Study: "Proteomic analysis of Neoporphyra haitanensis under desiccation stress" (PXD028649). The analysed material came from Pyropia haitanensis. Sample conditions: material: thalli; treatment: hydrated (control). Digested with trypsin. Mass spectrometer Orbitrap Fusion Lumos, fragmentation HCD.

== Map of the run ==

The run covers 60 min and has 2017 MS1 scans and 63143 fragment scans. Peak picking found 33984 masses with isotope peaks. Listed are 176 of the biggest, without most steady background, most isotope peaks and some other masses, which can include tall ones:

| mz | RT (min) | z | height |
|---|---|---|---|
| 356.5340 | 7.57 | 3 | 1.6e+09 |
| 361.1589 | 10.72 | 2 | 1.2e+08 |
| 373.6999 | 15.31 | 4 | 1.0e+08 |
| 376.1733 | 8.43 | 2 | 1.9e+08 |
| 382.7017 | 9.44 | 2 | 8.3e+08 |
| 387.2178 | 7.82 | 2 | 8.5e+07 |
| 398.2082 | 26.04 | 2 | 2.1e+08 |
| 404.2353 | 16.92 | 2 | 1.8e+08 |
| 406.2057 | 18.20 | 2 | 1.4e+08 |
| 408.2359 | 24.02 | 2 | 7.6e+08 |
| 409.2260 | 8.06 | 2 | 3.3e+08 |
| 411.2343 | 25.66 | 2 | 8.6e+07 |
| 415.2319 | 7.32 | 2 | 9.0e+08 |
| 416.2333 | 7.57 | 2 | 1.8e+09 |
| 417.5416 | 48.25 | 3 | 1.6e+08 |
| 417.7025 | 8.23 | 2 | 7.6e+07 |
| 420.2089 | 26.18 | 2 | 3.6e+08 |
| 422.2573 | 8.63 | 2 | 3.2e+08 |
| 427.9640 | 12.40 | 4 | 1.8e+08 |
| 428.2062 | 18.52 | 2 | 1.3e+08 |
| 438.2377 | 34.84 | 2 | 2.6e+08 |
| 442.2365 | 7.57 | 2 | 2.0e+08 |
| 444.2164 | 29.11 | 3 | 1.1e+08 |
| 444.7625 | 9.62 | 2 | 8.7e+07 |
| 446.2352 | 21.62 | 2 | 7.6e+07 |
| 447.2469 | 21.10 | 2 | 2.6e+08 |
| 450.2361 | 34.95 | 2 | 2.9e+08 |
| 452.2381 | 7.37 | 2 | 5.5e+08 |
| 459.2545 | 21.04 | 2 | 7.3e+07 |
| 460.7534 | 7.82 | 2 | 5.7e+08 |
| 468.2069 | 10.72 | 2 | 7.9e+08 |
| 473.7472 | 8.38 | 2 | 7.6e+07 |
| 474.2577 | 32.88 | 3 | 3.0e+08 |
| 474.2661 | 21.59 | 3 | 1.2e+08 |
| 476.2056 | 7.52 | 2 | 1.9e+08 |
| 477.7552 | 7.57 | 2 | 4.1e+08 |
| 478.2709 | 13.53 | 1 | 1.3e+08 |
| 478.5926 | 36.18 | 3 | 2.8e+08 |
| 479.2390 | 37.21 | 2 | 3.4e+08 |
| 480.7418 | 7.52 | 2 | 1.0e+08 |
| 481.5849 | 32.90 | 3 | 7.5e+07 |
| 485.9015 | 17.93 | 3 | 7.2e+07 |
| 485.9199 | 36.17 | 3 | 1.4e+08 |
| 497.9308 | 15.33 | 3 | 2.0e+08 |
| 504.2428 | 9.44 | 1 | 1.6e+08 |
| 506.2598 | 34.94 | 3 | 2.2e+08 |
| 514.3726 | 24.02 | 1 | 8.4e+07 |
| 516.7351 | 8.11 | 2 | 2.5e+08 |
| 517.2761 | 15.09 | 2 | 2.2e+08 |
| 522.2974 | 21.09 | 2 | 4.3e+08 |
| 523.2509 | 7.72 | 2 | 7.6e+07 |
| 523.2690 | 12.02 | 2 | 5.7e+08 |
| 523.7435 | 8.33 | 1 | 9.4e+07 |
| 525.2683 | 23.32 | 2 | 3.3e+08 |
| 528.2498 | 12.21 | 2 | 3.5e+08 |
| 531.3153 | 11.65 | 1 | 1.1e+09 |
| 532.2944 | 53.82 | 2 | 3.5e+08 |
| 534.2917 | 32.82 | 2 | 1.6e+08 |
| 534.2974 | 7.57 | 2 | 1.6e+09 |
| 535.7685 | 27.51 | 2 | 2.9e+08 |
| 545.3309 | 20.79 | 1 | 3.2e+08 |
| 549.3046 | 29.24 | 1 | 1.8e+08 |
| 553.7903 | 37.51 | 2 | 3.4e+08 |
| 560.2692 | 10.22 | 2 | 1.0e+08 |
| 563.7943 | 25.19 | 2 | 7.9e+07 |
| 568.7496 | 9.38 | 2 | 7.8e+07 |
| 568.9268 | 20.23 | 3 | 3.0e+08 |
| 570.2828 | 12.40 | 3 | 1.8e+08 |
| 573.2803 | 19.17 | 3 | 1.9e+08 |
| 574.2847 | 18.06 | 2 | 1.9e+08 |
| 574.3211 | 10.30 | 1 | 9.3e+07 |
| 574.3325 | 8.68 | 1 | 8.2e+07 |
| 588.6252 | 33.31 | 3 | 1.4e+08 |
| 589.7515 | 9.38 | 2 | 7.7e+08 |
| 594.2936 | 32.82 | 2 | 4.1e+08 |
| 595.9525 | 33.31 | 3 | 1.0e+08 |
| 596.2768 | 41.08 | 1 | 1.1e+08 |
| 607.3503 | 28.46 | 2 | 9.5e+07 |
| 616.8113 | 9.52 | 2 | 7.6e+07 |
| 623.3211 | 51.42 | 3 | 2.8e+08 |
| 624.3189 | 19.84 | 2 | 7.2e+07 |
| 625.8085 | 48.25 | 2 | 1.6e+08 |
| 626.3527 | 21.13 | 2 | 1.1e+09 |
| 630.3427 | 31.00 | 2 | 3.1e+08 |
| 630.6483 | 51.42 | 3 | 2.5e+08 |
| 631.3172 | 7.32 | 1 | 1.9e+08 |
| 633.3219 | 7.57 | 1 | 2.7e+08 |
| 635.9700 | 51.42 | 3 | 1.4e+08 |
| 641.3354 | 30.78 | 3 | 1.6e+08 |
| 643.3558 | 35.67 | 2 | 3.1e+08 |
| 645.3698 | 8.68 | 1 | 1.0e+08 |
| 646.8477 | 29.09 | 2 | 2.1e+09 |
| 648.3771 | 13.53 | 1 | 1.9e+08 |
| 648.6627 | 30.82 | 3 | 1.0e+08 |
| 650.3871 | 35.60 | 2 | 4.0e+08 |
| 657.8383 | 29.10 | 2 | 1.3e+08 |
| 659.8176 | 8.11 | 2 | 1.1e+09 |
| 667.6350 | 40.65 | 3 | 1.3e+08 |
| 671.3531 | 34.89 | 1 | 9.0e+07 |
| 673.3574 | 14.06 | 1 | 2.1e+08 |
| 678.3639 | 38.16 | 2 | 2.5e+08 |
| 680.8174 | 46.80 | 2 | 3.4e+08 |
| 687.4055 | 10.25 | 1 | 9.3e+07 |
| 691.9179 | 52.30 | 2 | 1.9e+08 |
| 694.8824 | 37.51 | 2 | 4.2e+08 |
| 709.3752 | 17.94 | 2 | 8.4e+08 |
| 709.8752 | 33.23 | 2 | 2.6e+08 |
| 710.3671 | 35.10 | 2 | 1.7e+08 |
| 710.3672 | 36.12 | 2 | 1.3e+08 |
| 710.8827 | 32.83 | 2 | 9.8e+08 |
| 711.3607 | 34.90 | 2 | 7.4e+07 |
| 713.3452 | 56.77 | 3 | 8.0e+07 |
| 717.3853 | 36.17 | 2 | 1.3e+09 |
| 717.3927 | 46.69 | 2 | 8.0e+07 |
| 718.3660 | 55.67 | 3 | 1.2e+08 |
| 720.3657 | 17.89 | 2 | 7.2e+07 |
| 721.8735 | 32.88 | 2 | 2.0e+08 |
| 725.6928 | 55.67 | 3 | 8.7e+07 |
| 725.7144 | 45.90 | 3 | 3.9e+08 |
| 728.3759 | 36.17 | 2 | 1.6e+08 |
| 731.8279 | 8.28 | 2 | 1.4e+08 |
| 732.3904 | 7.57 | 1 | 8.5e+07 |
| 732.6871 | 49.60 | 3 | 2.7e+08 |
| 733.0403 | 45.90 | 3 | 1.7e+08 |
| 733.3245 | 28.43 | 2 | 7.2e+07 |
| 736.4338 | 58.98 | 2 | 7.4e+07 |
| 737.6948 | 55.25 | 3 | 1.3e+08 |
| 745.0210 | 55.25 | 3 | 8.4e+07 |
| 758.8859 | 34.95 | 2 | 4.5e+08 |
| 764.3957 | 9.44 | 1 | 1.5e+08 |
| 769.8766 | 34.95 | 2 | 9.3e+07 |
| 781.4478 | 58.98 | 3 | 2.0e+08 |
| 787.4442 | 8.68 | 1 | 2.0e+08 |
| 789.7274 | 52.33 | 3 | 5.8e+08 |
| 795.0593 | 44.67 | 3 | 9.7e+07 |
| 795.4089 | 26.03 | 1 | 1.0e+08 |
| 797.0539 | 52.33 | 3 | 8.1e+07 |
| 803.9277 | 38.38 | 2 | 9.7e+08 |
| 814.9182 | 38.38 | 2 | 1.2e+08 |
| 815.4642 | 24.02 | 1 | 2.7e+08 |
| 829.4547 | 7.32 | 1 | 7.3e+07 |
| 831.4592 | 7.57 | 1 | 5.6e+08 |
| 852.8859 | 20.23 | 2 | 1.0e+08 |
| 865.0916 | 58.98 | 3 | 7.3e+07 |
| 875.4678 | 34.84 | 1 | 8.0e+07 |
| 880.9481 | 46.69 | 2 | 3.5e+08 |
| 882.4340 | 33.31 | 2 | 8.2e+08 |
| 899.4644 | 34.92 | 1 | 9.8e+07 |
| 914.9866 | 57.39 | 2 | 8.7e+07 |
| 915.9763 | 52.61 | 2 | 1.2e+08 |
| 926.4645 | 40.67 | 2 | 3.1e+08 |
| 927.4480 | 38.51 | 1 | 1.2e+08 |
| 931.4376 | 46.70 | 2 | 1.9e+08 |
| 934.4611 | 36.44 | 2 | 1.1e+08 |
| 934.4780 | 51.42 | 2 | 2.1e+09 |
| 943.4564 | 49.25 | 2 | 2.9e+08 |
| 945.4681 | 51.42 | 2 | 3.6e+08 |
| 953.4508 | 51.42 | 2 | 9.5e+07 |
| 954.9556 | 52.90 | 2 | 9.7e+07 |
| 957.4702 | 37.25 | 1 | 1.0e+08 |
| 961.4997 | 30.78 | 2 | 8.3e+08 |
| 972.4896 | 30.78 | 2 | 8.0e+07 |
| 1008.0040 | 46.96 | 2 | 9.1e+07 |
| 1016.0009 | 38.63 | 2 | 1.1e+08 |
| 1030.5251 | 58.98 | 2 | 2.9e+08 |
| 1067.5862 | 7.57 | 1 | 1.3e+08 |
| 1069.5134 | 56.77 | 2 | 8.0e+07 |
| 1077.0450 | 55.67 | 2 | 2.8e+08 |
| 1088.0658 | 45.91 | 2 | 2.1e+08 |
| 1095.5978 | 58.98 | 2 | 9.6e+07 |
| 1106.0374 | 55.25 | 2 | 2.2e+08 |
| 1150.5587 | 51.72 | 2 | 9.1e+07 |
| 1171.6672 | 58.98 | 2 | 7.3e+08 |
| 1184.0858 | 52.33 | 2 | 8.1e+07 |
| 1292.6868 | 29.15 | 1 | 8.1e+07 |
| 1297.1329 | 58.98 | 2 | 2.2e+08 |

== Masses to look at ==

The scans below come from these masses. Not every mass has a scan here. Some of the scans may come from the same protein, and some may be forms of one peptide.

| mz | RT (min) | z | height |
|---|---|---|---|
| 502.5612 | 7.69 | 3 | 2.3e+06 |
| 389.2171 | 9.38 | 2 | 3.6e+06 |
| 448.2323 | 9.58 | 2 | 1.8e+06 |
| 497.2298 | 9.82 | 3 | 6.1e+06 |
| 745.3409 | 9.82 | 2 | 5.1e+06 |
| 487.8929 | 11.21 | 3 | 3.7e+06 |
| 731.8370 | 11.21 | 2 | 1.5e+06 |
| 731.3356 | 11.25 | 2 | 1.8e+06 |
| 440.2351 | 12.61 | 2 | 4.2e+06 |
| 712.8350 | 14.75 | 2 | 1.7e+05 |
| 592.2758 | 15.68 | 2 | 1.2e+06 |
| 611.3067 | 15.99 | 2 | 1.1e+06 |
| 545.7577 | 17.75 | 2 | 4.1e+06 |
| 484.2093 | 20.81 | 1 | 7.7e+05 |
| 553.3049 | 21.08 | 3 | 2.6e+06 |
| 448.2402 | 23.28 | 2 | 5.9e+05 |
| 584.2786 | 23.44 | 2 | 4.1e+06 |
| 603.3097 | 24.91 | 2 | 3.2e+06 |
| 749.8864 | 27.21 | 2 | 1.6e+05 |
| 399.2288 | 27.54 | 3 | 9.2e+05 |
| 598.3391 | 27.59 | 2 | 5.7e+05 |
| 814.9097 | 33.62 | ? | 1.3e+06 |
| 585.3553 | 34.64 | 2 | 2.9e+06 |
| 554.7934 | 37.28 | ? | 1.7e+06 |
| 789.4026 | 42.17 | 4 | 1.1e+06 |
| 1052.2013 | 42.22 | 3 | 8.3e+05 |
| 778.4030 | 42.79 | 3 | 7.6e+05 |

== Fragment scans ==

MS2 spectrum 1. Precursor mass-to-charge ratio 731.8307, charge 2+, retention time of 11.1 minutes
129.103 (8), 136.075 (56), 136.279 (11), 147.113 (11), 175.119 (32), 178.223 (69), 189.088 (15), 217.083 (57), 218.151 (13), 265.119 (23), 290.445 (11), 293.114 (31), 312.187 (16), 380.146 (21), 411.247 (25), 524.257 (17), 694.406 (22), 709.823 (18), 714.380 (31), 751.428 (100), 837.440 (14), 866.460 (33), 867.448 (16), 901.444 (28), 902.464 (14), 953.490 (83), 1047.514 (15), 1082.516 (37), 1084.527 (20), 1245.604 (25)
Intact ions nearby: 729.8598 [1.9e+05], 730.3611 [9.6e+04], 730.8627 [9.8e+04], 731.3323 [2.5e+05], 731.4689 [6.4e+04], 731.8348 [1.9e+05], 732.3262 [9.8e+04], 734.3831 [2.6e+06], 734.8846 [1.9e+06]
Potential peptides: {"SEYESDGPSVVHR picked at isotope +1": "90%"}
Fragment annotation:
175.119  y(1)
411.247  y(3)
694.406  y(6)
751.428  y(7)
866.460  y(8)
953.490  y(9)
1082.516  y(10)
1245.604  y(11)
217.083  b(2)
380.146  b(3)
189.088  a(2)
265.119  int(EY-CO)
293.114  int(EY)
136.075  imm Y

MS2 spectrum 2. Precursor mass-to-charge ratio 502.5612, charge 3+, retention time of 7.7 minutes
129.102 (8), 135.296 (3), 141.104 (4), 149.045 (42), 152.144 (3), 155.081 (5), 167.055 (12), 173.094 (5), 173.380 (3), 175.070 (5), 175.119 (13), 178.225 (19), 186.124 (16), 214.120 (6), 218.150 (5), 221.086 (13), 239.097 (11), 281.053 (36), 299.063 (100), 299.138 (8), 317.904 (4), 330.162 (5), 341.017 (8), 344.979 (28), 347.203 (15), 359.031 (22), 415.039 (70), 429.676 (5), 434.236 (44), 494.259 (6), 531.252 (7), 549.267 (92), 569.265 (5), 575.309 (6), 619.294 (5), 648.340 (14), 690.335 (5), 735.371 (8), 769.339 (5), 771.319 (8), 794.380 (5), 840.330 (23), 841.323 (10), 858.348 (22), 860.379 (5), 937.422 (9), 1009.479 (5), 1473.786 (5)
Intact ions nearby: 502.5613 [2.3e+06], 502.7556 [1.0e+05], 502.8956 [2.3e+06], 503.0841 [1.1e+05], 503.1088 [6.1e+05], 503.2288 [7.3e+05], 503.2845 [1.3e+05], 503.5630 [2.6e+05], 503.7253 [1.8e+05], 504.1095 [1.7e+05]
Potential peptides: {"NVM(+15.99)HASDSVDSATR": "99%"}
Fragment annotation:
175.119  y(1)
347.203  y(3)
434.236  y(4)
549.267  y(5)
648.340  y(6)
735.371  y(7)
937.422  y(9)
214.120  b(2)
569.265  b(5)
771.319  b(7)
858.348  b(8)
429.676  b(8)++
531.252  y(5)-H2O
840.330  b(8)-H2O
841.323  b(8)-NH3
186.124  a(2)

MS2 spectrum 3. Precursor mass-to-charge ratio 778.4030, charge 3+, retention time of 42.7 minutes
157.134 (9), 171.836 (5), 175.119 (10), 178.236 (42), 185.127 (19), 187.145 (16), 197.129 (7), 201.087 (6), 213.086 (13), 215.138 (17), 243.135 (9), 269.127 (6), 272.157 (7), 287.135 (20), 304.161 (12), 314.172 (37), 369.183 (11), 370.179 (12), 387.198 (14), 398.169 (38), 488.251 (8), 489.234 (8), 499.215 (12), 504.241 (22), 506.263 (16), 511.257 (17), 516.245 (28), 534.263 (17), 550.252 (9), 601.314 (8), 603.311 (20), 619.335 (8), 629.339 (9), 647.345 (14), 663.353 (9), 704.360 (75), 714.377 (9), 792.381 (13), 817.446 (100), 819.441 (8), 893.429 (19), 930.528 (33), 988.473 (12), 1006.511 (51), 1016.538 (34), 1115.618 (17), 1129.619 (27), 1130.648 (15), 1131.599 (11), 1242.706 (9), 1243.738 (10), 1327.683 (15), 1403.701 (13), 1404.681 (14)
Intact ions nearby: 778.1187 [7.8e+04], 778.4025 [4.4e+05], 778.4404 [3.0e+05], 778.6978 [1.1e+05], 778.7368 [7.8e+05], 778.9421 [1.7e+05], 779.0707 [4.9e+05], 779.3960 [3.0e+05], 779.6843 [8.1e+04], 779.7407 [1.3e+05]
Potential peptides: {"TLEKEYELPDGQIITVAEER": "99%"}
Fragment annotation:
175.119  y(1)
304.161  y(2)
504.241  y(4)
603.311  y(5)
704.360  y(6)
817.446  y(7)
930.528  y(8)
1115.618  y(10)
1327.683  y(12)
215.138  b(2)
601.314  b(5)
893.429  b(7)
1006.511  b(8)
287.135  y(2)-NH3
197.129  b(2)-H2O
187.145  a(2)
201.087  int(AE)
213.086  int(PD)
243.135  int(LE)
398.169  int(PDGQ)
550.252  int(EKEY)

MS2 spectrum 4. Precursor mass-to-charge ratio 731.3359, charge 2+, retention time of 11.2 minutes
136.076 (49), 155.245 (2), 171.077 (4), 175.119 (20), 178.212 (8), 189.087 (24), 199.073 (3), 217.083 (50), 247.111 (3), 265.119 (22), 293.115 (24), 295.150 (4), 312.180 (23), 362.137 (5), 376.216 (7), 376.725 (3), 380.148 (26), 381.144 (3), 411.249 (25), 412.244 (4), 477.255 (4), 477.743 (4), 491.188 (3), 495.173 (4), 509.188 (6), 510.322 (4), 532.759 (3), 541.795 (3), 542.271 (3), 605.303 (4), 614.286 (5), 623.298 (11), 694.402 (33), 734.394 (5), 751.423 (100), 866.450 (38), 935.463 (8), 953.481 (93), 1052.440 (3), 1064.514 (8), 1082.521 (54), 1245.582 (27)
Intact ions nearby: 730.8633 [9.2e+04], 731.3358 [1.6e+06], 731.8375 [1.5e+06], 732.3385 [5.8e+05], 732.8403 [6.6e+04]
Potential peptides: {"SEYESDGPSVVHR": "99%"}
Fragment annotation:
175.119  y(1)
312.180  y(2)
411.249  y(3)
510.322  y(4)
694.402  y(6)
751.423  y(7)
376.216  y(7)++
866.450  y(8)
953.481  y(9)
1082.521  y(10)
1245.582  y(11)
623.298  y(11)++
217.083  b(2)
380.148  b(3)
509.188  b(4)
295.150  y(2)-NH3
734.394  y(7)-NH3
935.463  y(9)-H2O
1064.514  y(10)-H2O
532.759  y(10)-H2O++
614.286  y(11)-H2O++
199.073  b(2)-H2O
362.137  b(3)-H2O
189.087  a(2)
265.119  int(EY-CO)
293.115  int(EY)
495.173  int(YESD)
136.076  imm Y

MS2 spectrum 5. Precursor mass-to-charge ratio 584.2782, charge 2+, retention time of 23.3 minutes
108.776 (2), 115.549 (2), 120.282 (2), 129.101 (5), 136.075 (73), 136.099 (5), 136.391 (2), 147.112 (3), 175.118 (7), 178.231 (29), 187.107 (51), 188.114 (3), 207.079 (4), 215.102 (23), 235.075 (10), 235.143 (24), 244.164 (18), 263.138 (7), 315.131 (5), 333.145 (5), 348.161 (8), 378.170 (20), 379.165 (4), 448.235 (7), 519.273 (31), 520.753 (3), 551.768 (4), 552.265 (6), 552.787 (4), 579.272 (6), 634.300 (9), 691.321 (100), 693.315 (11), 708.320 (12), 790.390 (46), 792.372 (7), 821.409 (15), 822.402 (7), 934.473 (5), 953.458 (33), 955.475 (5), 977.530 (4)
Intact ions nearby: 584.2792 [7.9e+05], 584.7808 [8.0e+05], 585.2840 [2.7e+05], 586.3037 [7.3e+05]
Potential peptides: {"DVYVGDAAMAR": "99%"}
Fragment annotation:
175.118  y(1)
448.235  y(4)
519.273  y(5)
634.300  y(6)
691.321  y(7)
790.390  y(8)
953.458  y(9)
215.102  b(2)
378.170  b(3)
187.107  a(2)
235.143  int(VY-CO)
263.138  int(VY)
315.131  int(GDAA)
136.075  imm Y

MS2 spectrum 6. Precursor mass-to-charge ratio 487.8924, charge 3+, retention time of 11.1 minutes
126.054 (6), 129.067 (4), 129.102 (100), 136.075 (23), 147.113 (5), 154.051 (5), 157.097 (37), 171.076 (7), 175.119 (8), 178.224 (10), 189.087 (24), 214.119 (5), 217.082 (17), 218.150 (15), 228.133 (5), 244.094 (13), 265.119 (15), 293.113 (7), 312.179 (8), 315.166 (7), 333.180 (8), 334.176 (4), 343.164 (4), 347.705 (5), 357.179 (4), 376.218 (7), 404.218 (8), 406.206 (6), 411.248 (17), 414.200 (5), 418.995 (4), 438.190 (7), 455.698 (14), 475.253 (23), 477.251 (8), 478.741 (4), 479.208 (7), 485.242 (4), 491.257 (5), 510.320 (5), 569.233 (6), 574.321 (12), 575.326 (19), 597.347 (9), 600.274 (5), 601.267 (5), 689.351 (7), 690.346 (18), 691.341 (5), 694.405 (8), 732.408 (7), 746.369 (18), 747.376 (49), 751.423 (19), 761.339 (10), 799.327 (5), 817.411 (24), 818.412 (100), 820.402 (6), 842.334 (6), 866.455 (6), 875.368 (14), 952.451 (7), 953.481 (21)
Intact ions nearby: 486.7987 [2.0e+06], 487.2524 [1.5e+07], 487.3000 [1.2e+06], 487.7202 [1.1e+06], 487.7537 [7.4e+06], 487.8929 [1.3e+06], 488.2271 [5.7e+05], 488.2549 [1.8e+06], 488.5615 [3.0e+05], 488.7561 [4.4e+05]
The same neutral mass as scan 4, at another charge and at about the same time. Shared peaks include scan 4's y(2), y(3), y(4), y(6), y(7), y(7)++, y(8) and y(9).
Potential peptides: {"SEYESDGPSVVHR": "99%"}
Fragment annotation:
175.119  y(1)
312.179  y(2)
411.248  y(3)
510.320  y(4)
597.347  y(5)
694.405  y(6)
347.705  y(6)++
751.423  y(7)
376.218  y(7)++
866.455  y(8)
953.481  y(9)
477.251  y(9)++
217.082  b(2)
189.087  a(2)
136.075  imm Y

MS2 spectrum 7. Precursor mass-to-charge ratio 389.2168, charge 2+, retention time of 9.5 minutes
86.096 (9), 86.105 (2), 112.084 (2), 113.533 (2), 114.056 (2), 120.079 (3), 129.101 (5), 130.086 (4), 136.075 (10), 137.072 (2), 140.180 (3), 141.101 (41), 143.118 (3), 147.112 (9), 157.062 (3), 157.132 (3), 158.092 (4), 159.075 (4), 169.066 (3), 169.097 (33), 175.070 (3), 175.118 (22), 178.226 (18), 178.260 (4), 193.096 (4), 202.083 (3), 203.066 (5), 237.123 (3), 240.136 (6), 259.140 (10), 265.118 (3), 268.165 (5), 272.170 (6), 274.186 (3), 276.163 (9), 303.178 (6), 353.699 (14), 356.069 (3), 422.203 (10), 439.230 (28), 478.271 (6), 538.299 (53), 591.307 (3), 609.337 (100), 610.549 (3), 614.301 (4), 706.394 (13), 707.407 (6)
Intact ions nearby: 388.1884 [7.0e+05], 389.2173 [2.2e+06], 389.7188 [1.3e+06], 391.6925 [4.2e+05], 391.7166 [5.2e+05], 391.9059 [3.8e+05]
Potential peptides: {"APAVYTR": "99%"}
Fragment annotation:
175.118  y(1)
276.163  y(2)
439.230  y(3)
538.299  y(4)
609.337  y(5)
706.394  y(6)
353.699  y(6)++
169.097  b(2)
240.136  b(3)
158.092  y(1)-NH3
259.140  y(2)-NH3
422.203  y(3)-NH3
141.101  a(2)
237.123  int(YT-CO)
265.118  int(YT)
268.165  int(PAV)
136.075  imm Y

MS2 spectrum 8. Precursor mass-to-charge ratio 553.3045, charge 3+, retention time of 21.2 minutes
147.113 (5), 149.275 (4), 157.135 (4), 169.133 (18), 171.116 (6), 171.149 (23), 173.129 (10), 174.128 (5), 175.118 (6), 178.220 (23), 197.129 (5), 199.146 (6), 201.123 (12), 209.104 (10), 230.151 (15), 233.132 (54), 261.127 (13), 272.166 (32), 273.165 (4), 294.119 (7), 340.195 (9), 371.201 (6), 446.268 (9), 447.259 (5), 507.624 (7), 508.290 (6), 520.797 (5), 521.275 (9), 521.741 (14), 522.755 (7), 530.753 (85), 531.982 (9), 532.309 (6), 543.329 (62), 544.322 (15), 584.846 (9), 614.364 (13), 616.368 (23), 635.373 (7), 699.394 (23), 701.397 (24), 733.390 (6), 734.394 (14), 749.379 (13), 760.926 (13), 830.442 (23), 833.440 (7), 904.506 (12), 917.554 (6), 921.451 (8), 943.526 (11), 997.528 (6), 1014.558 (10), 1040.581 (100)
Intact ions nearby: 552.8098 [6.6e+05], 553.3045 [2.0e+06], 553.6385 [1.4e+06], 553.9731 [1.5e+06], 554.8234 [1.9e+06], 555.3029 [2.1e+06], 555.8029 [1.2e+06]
Potential peptides: {"M(+15.99)LGATKPLESAPGTIR": "99%"}
Fragment annotation:
175.118  y(1)
446.268  y(4)
543.329  y(5)
272.166  y(5)++
614.364  y(6)
701.397  y(7)
830.442  y(8)
943.526  y(9)
1040.581  y(10)
520.797  y(10)++
584.846  y(11)++
635.373  y(12)++
699.394  y(14)++
261.127  b(2)
197.129  b(2)-CH4SO
733.390  b(15)-H2O++
233.132  a(2)
230.151  int(TK)

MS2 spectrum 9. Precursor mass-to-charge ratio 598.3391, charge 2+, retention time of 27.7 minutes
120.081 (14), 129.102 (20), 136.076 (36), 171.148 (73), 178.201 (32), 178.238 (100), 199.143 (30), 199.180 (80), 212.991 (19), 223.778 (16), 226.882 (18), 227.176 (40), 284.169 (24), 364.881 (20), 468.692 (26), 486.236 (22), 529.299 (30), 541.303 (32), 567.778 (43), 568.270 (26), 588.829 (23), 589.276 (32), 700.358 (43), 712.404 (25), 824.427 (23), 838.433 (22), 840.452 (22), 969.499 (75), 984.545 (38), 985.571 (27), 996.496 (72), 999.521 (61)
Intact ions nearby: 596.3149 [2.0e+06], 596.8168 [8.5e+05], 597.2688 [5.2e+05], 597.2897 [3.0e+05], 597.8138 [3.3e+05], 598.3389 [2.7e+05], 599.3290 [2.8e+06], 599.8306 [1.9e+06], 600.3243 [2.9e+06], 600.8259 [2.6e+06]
Potential peptides: {"IIEQLLSDHK": "90%"}
Fragment annotation:
284.169  y(2)
486.236  y(4)
712.404  y(6)
840.452  y(7)
969.499  y(8)
227.176  b(2)
129.102  y(1)-H2O
199.180  a(2)

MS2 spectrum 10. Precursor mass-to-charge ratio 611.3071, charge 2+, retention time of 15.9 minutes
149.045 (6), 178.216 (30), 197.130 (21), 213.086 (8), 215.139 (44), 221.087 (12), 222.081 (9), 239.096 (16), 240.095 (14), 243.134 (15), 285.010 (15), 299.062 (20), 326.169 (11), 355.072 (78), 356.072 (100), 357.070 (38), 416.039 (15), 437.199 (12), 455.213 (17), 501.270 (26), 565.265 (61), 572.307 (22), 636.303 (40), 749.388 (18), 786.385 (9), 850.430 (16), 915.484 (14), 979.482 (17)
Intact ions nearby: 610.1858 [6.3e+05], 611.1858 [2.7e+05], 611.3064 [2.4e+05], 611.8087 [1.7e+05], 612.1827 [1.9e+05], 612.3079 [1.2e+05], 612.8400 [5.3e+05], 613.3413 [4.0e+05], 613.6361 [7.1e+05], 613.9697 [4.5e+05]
Potential peptides: {"EIETLAPSSM(+15.99)K": "99%"}
Fragment annotation:
565.265  y(5)
636.303  y(6)
749.388  y(7)
850.430  y(8)
979.482  y(9)
243.134  b(2)
501.270  y(5)-CH4SO
572.307  y(6)-CH4SO
915.484  y(9)-CH4SO
455.213  b(4)-H2O
215.139  a(2)

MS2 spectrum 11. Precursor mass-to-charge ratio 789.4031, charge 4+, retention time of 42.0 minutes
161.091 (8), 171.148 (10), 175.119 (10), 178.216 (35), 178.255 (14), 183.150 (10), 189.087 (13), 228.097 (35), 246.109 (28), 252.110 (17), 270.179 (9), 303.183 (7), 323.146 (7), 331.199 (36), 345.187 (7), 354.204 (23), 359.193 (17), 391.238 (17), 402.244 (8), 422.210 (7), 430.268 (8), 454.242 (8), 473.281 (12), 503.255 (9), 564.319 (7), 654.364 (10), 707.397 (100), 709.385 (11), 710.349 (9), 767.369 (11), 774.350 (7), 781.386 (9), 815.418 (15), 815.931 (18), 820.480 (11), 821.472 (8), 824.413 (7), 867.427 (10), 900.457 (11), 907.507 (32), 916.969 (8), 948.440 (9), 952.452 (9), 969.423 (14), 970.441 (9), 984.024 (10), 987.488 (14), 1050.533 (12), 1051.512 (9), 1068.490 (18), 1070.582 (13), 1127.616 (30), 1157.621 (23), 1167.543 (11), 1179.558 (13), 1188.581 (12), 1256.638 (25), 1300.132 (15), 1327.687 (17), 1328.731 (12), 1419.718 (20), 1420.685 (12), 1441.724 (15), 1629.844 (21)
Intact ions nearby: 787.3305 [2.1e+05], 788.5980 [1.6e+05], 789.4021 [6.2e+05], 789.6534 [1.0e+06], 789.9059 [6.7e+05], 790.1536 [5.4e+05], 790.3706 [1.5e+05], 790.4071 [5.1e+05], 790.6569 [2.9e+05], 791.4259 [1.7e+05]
Potential peptides: {"TSGIVVDSGDGVTHTVPIYEGYSLPHAVQR": "99%"}
Fragment annotation:
175.119  y(1)
303.183  y(2)
402.244  y(3)
473.281  y(4)
707.397  y(6)
354.204  y(6)++
820.480  y(7)
907.507  y(8)
1070.582  y(9)
1127.616  y(10)
1256.638  y(11)
1419.718  y(12)
710.349  y(12)++
1629.844  y(14)
815.418  y(14)++
984.024  y(17)++
189.087  b(2)
246.109  b(3)
359.193  b(4)
1188.581  b(13)
228.097  b(3)-H2O
970.441  b(11)-H2O
161.091  a(2)
331.199  a(4)
503.255  int(PIYE)

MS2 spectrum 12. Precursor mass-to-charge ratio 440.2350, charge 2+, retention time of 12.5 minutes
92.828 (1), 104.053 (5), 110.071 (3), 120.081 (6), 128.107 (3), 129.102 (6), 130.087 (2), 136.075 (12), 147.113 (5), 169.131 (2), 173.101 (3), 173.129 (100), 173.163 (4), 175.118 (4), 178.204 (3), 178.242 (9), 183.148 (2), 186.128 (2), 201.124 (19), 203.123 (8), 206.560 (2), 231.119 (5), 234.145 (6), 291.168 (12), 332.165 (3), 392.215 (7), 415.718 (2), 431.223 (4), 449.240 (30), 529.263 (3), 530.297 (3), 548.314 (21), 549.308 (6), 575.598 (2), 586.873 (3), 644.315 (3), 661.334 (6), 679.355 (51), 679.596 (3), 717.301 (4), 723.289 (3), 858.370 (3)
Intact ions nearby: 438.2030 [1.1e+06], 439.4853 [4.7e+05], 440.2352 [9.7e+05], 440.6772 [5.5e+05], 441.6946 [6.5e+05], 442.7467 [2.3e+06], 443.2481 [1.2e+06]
Potential peptides: {"SIMVGTGSK": "99%"}
Fragment annotation:
147.113  y(1)
234.145  y(2)
291.168  y(3)
392.215  y(4)
449.240  y(5)
548.314  y(6)
679.355  y(7)
201.124  b(2)
332.165  b(3)
129.102  y(1)-H2O
130.087  y(1)-NH3
530.297  y(6)-H2O
661.334  y(7)-H2O
173.129  a(2)
431.223  prec-H2O++
203.123  int(MV-CO)
231.119  int(MV)
104.053  imm M

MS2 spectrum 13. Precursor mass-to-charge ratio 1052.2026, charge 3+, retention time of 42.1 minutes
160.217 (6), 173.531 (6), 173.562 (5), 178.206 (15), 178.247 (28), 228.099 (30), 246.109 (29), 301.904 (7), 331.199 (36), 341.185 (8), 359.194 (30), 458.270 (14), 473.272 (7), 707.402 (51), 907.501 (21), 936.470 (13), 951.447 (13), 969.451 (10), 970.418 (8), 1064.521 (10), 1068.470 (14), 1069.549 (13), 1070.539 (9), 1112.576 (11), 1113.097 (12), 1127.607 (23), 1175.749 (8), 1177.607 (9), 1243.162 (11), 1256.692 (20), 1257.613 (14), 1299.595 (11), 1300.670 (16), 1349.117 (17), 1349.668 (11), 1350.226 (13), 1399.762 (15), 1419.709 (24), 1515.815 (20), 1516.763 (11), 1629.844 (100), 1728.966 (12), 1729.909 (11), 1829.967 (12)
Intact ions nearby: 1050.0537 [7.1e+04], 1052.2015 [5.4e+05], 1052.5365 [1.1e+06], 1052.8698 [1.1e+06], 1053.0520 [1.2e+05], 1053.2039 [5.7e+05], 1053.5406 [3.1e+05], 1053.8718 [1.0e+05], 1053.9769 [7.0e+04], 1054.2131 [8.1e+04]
Same neutral mass as scan 11, at another charge and at about the same time. The peaks in common include that scan's b(3), b(4), y(6), y(8), y(10), y(12) and y(14).
Potential peptides: {"TSGIVVDSGDGVTHTVPIYEGYSLPHAVQR": "90%"}
Fragment annotation:
707.402  y(6)
907.501  y(8)
1127.607  y(10)
1419.709  y(12)
1629.844  y(14)
1829.967  y(16)
1112.576  y(20)++
246.109  b(3)
359.194  b(4)
458.270  b(5)
228.099  b(3)-H2O
341.185  b(4)-H2O
331.199  a(4)

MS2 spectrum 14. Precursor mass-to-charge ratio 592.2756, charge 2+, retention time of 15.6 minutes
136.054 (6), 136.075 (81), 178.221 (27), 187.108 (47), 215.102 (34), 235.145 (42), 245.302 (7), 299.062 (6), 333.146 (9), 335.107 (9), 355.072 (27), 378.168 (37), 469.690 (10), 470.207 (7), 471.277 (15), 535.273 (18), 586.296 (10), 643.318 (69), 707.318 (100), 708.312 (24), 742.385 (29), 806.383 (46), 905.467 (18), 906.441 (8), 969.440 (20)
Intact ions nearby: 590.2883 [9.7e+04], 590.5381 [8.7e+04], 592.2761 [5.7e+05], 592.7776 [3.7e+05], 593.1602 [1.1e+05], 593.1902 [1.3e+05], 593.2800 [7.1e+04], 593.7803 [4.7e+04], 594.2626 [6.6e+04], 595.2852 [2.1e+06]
Compared with scan 5, this peptide measures about 15.99 Da heavier. Recurring here: scan 5's b(2) and b(3). Shifted by that mass: that scan's y(5) to 535.273, y(7) to 707.318, y(8) to 806.383, y(9) to 969.440.
Potential peptides: {"DVYVGDAAM(+15.99)AR": "90%"}
Fragment annotation:
535.273  y(5)
707.318  y(7)
806.383  y(8)
969.440  y(9)
215.102  b(2)
378.168  b(3)
586.296  y(6)-CH4SO
643.318  y(7)-CH4SO
742.385  y(8)-CH4SO
187.108  a(2)
136.075  imm Y

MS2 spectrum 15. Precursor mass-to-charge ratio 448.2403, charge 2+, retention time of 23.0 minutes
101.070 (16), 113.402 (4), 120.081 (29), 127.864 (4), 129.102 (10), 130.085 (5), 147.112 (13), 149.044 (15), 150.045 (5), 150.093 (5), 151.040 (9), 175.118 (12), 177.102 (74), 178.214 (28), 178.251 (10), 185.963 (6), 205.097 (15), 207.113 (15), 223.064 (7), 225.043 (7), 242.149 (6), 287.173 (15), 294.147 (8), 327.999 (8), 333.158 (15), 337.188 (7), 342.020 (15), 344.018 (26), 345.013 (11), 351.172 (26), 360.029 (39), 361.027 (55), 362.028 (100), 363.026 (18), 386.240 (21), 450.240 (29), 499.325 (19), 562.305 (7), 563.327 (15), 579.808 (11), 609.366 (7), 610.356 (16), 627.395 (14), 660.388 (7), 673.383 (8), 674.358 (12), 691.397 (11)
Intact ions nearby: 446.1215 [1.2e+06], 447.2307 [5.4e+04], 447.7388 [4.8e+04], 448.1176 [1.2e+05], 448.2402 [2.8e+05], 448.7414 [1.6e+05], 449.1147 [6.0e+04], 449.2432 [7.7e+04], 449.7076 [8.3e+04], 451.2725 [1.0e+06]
Potential peptides: {"GFQIVGM(+15.99)K": "99%"}
Fragment annotation:
147.112  y(1)
294.147  y(2)
351.172  y(3)
450.240  y(4)
563.327  y(5)
205.097  b(2)
333.158  b(3)
129.102  y(1)-H2O
130.085  y(1)-NH3
287.173  y(3)-CH4SO
386.240  y(4)-CH4SO
499.325  y(5)-CH4SO
674.358  y(6)-NH3
177.102  a(2)
101.070  imm Q
120.081  imm F

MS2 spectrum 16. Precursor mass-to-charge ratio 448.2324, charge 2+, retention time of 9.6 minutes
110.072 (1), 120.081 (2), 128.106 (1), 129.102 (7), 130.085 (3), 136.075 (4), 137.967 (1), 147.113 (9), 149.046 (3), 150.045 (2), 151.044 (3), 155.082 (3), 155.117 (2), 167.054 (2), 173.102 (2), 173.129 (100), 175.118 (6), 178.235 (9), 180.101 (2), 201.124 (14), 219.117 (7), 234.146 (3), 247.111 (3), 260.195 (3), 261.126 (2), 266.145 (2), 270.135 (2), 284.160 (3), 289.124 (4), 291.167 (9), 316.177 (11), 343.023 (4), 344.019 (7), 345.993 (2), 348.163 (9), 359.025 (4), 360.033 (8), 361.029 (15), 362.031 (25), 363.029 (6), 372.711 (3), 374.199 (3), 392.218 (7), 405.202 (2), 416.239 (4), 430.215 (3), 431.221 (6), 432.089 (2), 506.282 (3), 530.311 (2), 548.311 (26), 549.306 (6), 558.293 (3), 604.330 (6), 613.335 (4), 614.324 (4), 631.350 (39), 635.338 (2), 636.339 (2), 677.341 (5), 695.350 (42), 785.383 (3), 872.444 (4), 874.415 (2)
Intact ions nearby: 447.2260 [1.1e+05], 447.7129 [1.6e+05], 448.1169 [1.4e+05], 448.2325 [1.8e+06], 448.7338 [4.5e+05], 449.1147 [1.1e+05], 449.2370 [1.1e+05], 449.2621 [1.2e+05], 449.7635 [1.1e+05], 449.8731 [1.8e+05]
Against scan 12, this peptide measures about 15.99 Da heavier. The peaks in common include scan 12's b(2), y(1), y(2), y(3), y(4) and y(6). Shifted by that mass: that scan's b(3) to 348.163, y(7) to 695.350.
Potential peptides: {"SIM(+15.99)VGTGSK": "99%"}
Fragment annotation:
147.113  y(1)
234.146  y(2)
291.167  y(3)
392.218  y(4)
548.311  y(6)
695.350  y(7)
201.124  b(2)
348.163  b(3)
129.102  y(1)-H2O
130.085  y(1)-NH3
374.199  y(4)-H2O
431.221  y(5)-H2O
266.145  y(6)-NH3++
631.350  y(7)-CH4SO
677.341  y(7)-H2O
284.160  b(3)-CH4SO
173.129  a(2)
219.117  int(M(+15.99)V-CO)
247.111  int(M(+15.99)V)

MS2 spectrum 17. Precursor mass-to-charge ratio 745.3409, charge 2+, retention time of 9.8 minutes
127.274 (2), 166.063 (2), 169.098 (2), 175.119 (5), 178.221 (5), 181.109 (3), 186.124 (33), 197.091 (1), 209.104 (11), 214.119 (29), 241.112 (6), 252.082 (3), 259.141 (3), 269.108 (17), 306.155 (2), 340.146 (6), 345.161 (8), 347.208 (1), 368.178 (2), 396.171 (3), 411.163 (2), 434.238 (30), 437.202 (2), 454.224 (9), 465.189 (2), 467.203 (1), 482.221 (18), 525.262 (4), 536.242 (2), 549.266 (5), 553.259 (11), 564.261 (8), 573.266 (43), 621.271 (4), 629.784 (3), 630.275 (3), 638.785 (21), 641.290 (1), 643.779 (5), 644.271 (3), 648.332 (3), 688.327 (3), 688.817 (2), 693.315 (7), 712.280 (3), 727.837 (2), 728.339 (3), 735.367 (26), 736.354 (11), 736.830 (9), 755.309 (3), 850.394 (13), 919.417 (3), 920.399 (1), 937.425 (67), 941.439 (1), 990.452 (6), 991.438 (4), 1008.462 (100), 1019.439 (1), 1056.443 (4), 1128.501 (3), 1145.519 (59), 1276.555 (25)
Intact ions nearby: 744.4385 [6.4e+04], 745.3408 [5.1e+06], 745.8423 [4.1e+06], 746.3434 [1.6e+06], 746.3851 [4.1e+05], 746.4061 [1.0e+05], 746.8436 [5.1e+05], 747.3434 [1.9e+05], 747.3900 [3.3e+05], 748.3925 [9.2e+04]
Relative to scan 2, the neutral mass is about 15.99 Da lighter. The peaks in common include that scan's b(2), y(1), y(3), y(4), y(5), y(6), y(7) and y(9). Shifted by that mass: that scan's b(5) to 553.259, b(7) to 755.309.
Potential peptides: {"NVMHASDSVDSATR": "99%"}
Fragment annotation:
175.119  y(1)
347.208  y(3)
434.238  y(4)
549.266  y(5)
648.332  y(6)
735.367  y(7)
850.394  y(8)
937.425  y(9)
1008.462  y(10)
1145.519  y(11)
573.266  y(11)++
1276.555  y(12)
638.785  y(12)++
688.327  y(13)++
214.119  b(2)
345.161  b(3)
482.221  b(4)
553.259  b(5)
755.309  b(7)
1056.443  b(10)
259.141  y(2)-NH3
919.417  y(9)-H2O
920.399  y(9)-NH3
990.452  y(10)-H2O
991.438  y(10)-NH3
1128.501  y(11)-NH3
564.261  y(11)-H2O++
629.784  y(12)-H2O++
630.275  y(12)-NH3++
197.091  b(2)-NH3
465.189  b(4)-NH3
186.124  a(2)
454.224  a(4)
525.262  a(5)
736.830  prec-NH3++
181.109  int(HA-CO)
209.104  int(HA)
241.112  int(MH-CO)
269.108  int(MH)
340.146  int(MHA)
368.178  int(VMH)
411.163  int(HASD)

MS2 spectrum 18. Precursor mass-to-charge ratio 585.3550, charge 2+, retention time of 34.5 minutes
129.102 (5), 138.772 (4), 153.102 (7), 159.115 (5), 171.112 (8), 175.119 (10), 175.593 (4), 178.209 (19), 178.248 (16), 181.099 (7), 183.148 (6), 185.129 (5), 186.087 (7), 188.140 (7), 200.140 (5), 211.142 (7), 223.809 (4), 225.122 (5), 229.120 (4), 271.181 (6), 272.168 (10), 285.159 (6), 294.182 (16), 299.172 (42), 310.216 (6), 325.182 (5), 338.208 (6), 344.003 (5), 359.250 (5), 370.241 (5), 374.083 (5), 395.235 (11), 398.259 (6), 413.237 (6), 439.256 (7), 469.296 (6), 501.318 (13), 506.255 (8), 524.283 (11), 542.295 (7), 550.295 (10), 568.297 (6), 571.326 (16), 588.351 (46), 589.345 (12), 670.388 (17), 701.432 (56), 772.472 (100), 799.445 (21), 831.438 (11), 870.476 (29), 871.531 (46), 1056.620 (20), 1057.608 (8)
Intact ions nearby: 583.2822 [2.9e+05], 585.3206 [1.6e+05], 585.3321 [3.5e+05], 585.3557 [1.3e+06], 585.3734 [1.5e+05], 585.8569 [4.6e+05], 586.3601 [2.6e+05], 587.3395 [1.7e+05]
Potential peptides: {"IGQVALSAAALR": "99%"}
Fragment annotation:
175.119  y(1)
501.318  y(5)
588.351  y(6)
701.432  y(7)
772.472  y(8)
871.531  y(9)
1056.620  y(11)
171.112  b(2)
299.172  b(3)
571.326  y(6)-NH3
153.102  b(2)-H2O
271.181  a(3)
185.129  int(AL)
186.087  int(GQ)
285.159  int(GQV)

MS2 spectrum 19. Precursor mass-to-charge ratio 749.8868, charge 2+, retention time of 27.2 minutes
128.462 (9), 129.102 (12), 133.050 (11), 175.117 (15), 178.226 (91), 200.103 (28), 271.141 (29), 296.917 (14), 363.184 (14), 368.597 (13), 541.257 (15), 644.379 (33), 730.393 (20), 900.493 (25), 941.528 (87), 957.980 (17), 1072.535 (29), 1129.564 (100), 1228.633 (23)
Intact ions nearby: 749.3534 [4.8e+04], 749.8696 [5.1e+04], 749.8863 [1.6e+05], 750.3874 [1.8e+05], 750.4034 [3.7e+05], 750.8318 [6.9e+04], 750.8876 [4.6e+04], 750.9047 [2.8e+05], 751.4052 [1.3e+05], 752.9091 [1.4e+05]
Potential peptides: {"AGAAVGGDAVDLAANAR": "90%"}
Fragment annotation:
175.117  y(1)
730.393  y(7)
900.493  y(9)
1072.535  y(11)
1129.564  y(12)
1228.633  y(13)
200.103  b(3)
271.141  b(4)

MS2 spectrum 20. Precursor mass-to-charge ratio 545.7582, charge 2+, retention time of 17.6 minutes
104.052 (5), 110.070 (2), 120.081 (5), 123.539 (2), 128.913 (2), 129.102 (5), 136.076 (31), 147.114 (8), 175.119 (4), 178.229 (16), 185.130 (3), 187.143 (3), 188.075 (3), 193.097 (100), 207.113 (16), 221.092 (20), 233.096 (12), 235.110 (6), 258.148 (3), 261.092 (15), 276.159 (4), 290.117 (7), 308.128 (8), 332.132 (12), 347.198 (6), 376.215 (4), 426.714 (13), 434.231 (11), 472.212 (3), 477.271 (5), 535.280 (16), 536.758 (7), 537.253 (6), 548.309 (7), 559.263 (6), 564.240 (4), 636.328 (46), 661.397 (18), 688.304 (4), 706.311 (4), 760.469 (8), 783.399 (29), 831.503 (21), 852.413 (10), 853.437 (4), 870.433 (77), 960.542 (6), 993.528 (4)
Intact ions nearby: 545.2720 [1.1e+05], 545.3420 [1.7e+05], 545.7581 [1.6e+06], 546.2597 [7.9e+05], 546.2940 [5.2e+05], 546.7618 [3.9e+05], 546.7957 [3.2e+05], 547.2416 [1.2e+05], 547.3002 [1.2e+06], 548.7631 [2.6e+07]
Potential peptides: {"GYSFTTSAEK": "99%"}
Fragment annotation:
147.114  y(1)
276.159  y(2)
347.198  y(3)
434.231  y(4)
535.280  y(5)
636.328  y(6)
783.399  y(7)
870.433  y(8)
221.092  b(2)
308.128  b(3)
129.102  y(1)-H2O
258.148  y(2)-H2O
426.714  y(8)-H2O++
290.117  b(3)-H2O
193.097  a(2)
536.758  prec-H2O++
537.253  prec-NH3++
235.110  int(SF)
120.081  imm F
136.076  imm Y

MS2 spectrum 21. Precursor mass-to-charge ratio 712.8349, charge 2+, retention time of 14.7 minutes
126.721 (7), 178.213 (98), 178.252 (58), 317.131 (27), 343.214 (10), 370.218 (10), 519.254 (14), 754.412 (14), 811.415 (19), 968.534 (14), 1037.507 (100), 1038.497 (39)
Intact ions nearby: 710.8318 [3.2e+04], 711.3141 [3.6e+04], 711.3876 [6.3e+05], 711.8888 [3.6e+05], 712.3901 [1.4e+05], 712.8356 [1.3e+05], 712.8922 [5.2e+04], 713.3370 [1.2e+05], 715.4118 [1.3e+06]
Potential peptides: {"GMQAPEGPAGADAPR": "90%"}
Fragment annotation:
343.214  y(3)
811.415  y(9)
1037.507  y(11)
519.254  y(11)++
317.131  b(3)

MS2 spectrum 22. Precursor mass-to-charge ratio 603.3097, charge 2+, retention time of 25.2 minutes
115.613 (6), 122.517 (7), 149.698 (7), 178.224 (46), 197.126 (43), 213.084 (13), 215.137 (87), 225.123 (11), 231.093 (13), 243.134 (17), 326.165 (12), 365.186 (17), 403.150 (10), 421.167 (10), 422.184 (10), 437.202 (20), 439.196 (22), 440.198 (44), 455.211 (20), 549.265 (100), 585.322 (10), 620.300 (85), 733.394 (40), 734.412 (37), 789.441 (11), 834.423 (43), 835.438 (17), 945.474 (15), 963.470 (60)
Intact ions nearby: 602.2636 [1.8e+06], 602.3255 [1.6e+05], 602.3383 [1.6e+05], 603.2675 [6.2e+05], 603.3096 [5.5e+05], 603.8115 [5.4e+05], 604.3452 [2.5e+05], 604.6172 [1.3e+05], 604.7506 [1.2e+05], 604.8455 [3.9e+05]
Compared with scan 10, the neutral mass is about 15.99 Da lighter. The peaks in common include that scan's b(2). Shifted by that mass: scan 10's y(5) to 549.265, y(6) to 620.300, y(7) to 733.394, y(8) to 834.423, y(9) to 963.470.
Potential peptides: {"EIETLAPSSMK": "99%"}
Fragment annotation:
365.186  y(3)
549.265  y(5)
620.300  y(6)
733.394  y(7)
834.423  y(8)
963.470  y(9)
243.134  b(2)
945.474  y(9)-H2O
225.123  b(2)-H2O
455.211  b(4)-H2O
215.137  a(2)

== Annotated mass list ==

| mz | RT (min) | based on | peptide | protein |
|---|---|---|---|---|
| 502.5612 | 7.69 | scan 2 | NVM(+15.99)HASDSVDSATR | Uncharacterized protein (A0ACC3CK54) |
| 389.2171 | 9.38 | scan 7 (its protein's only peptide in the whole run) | APAVYTR | Uncharacterized protein (A0ACC3BXP5) (rests on one peptide) |
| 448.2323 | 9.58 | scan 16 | SIM(+15.99)VGTGSK | Uncharacterized protein (A0ACC3BRQ9) |
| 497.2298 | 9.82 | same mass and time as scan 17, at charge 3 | NVMHASDSVDSATR | Uncharacterized protein (A0ACC3CK54) |
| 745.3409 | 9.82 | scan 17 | NVMHASDSVDSATR | Uncharacterized protein (A0ACC3CK54) |
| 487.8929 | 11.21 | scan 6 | SEYESDGPSVVHR | Uncharacterized protein (A0ACC3BRQ9) |
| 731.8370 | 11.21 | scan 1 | SEYESDGPSVVHR picked at isotope +1 | Uncharacterized protein (A0ACC3BRQ9) |
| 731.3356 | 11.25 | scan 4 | SEYESDGPSVVHR | Uncharacterized protein (A0ACC3BRQ9) |
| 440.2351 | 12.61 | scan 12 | SIMVGTGSK | Uncharacterized protein (A0ACC3BRQ9) |
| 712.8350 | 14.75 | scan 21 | GMQAPEGPAGADAPR | Uncharacterized protein (A0ACC3BKN1) |
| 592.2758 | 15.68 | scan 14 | DVYVGDAAM(+15.99)AR | Uncharacterized protein (A0ACC3BRQ9) |
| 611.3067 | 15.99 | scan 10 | EIETLAPSSM(+15.99)K | Uncharacterized protein (A0ACC3BRQ9) |
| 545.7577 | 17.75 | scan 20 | GYSFTTSAEK | Uncharacterized protein (A0ACC3BRQ9) |
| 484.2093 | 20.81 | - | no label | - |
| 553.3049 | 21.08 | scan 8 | M(+15.99)LGATKPLESAPGTIR | Uncharacterized protein (A0ACC3CK54) |
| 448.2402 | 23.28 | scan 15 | GFQIVGM(+15.99)K | Uncharacterized protein (A0ACC3CK54) |
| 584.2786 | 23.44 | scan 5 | DVYVGDAAMAR | Uncharacterized protein (A0ACC3BRQ9) |
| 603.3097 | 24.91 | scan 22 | EIETLAPSSMK | Uncharacterized protein (A0ACC3BRQ9) |
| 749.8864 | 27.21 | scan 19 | AGAAVGGDAVDLAANAR | Uncharacterized protein (A0ACC3BL68) |
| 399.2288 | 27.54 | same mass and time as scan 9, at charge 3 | IIEQLLSDHK | ORF107 |
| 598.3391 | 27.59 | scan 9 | IIEQLLSDHK | ORF107 |
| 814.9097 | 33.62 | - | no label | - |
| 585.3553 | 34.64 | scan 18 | IGQVALSAAALR | Uncharacterized protein (A0ACC3BHT7) |
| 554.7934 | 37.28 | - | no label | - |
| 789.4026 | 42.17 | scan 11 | TSGIVVDSGDGVTHTVPIYEGYSLPHAVQR | Uncharacterized protein (A0ACC3BRQ9) |
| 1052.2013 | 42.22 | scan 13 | TSGIVVDSGDGVTHTVPIYEGYSLPHAVQR | Uncharacterized protein (A0ACC3BRQ9) |
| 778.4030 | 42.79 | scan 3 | TLEKEYELPDGQIITVAEER | Uncharacterized protein (A0ACC3BRQ9) |

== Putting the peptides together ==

- Scans 1, 3, 4, 5, 6, 10, 11, 12, 13, 14, 16, 20 and 22: 7 peptides of Uncharacterized protein (I4F81_003258, A0ACC3BRQ9, Pyropia yezoensis). These scans cover residues 269-288, 375-404, 424-433, 462-481, 543-553 and 587-599 of its 602 residues.
- Scans 2, 8, 15 and 17: 3 peptides of Uncharacterized protein (I4F81_012741, A0ACC3CK54, Pyropia yezoensis). These scans cover residues 31-38, 89-104 and 114-127 of its 151 residues.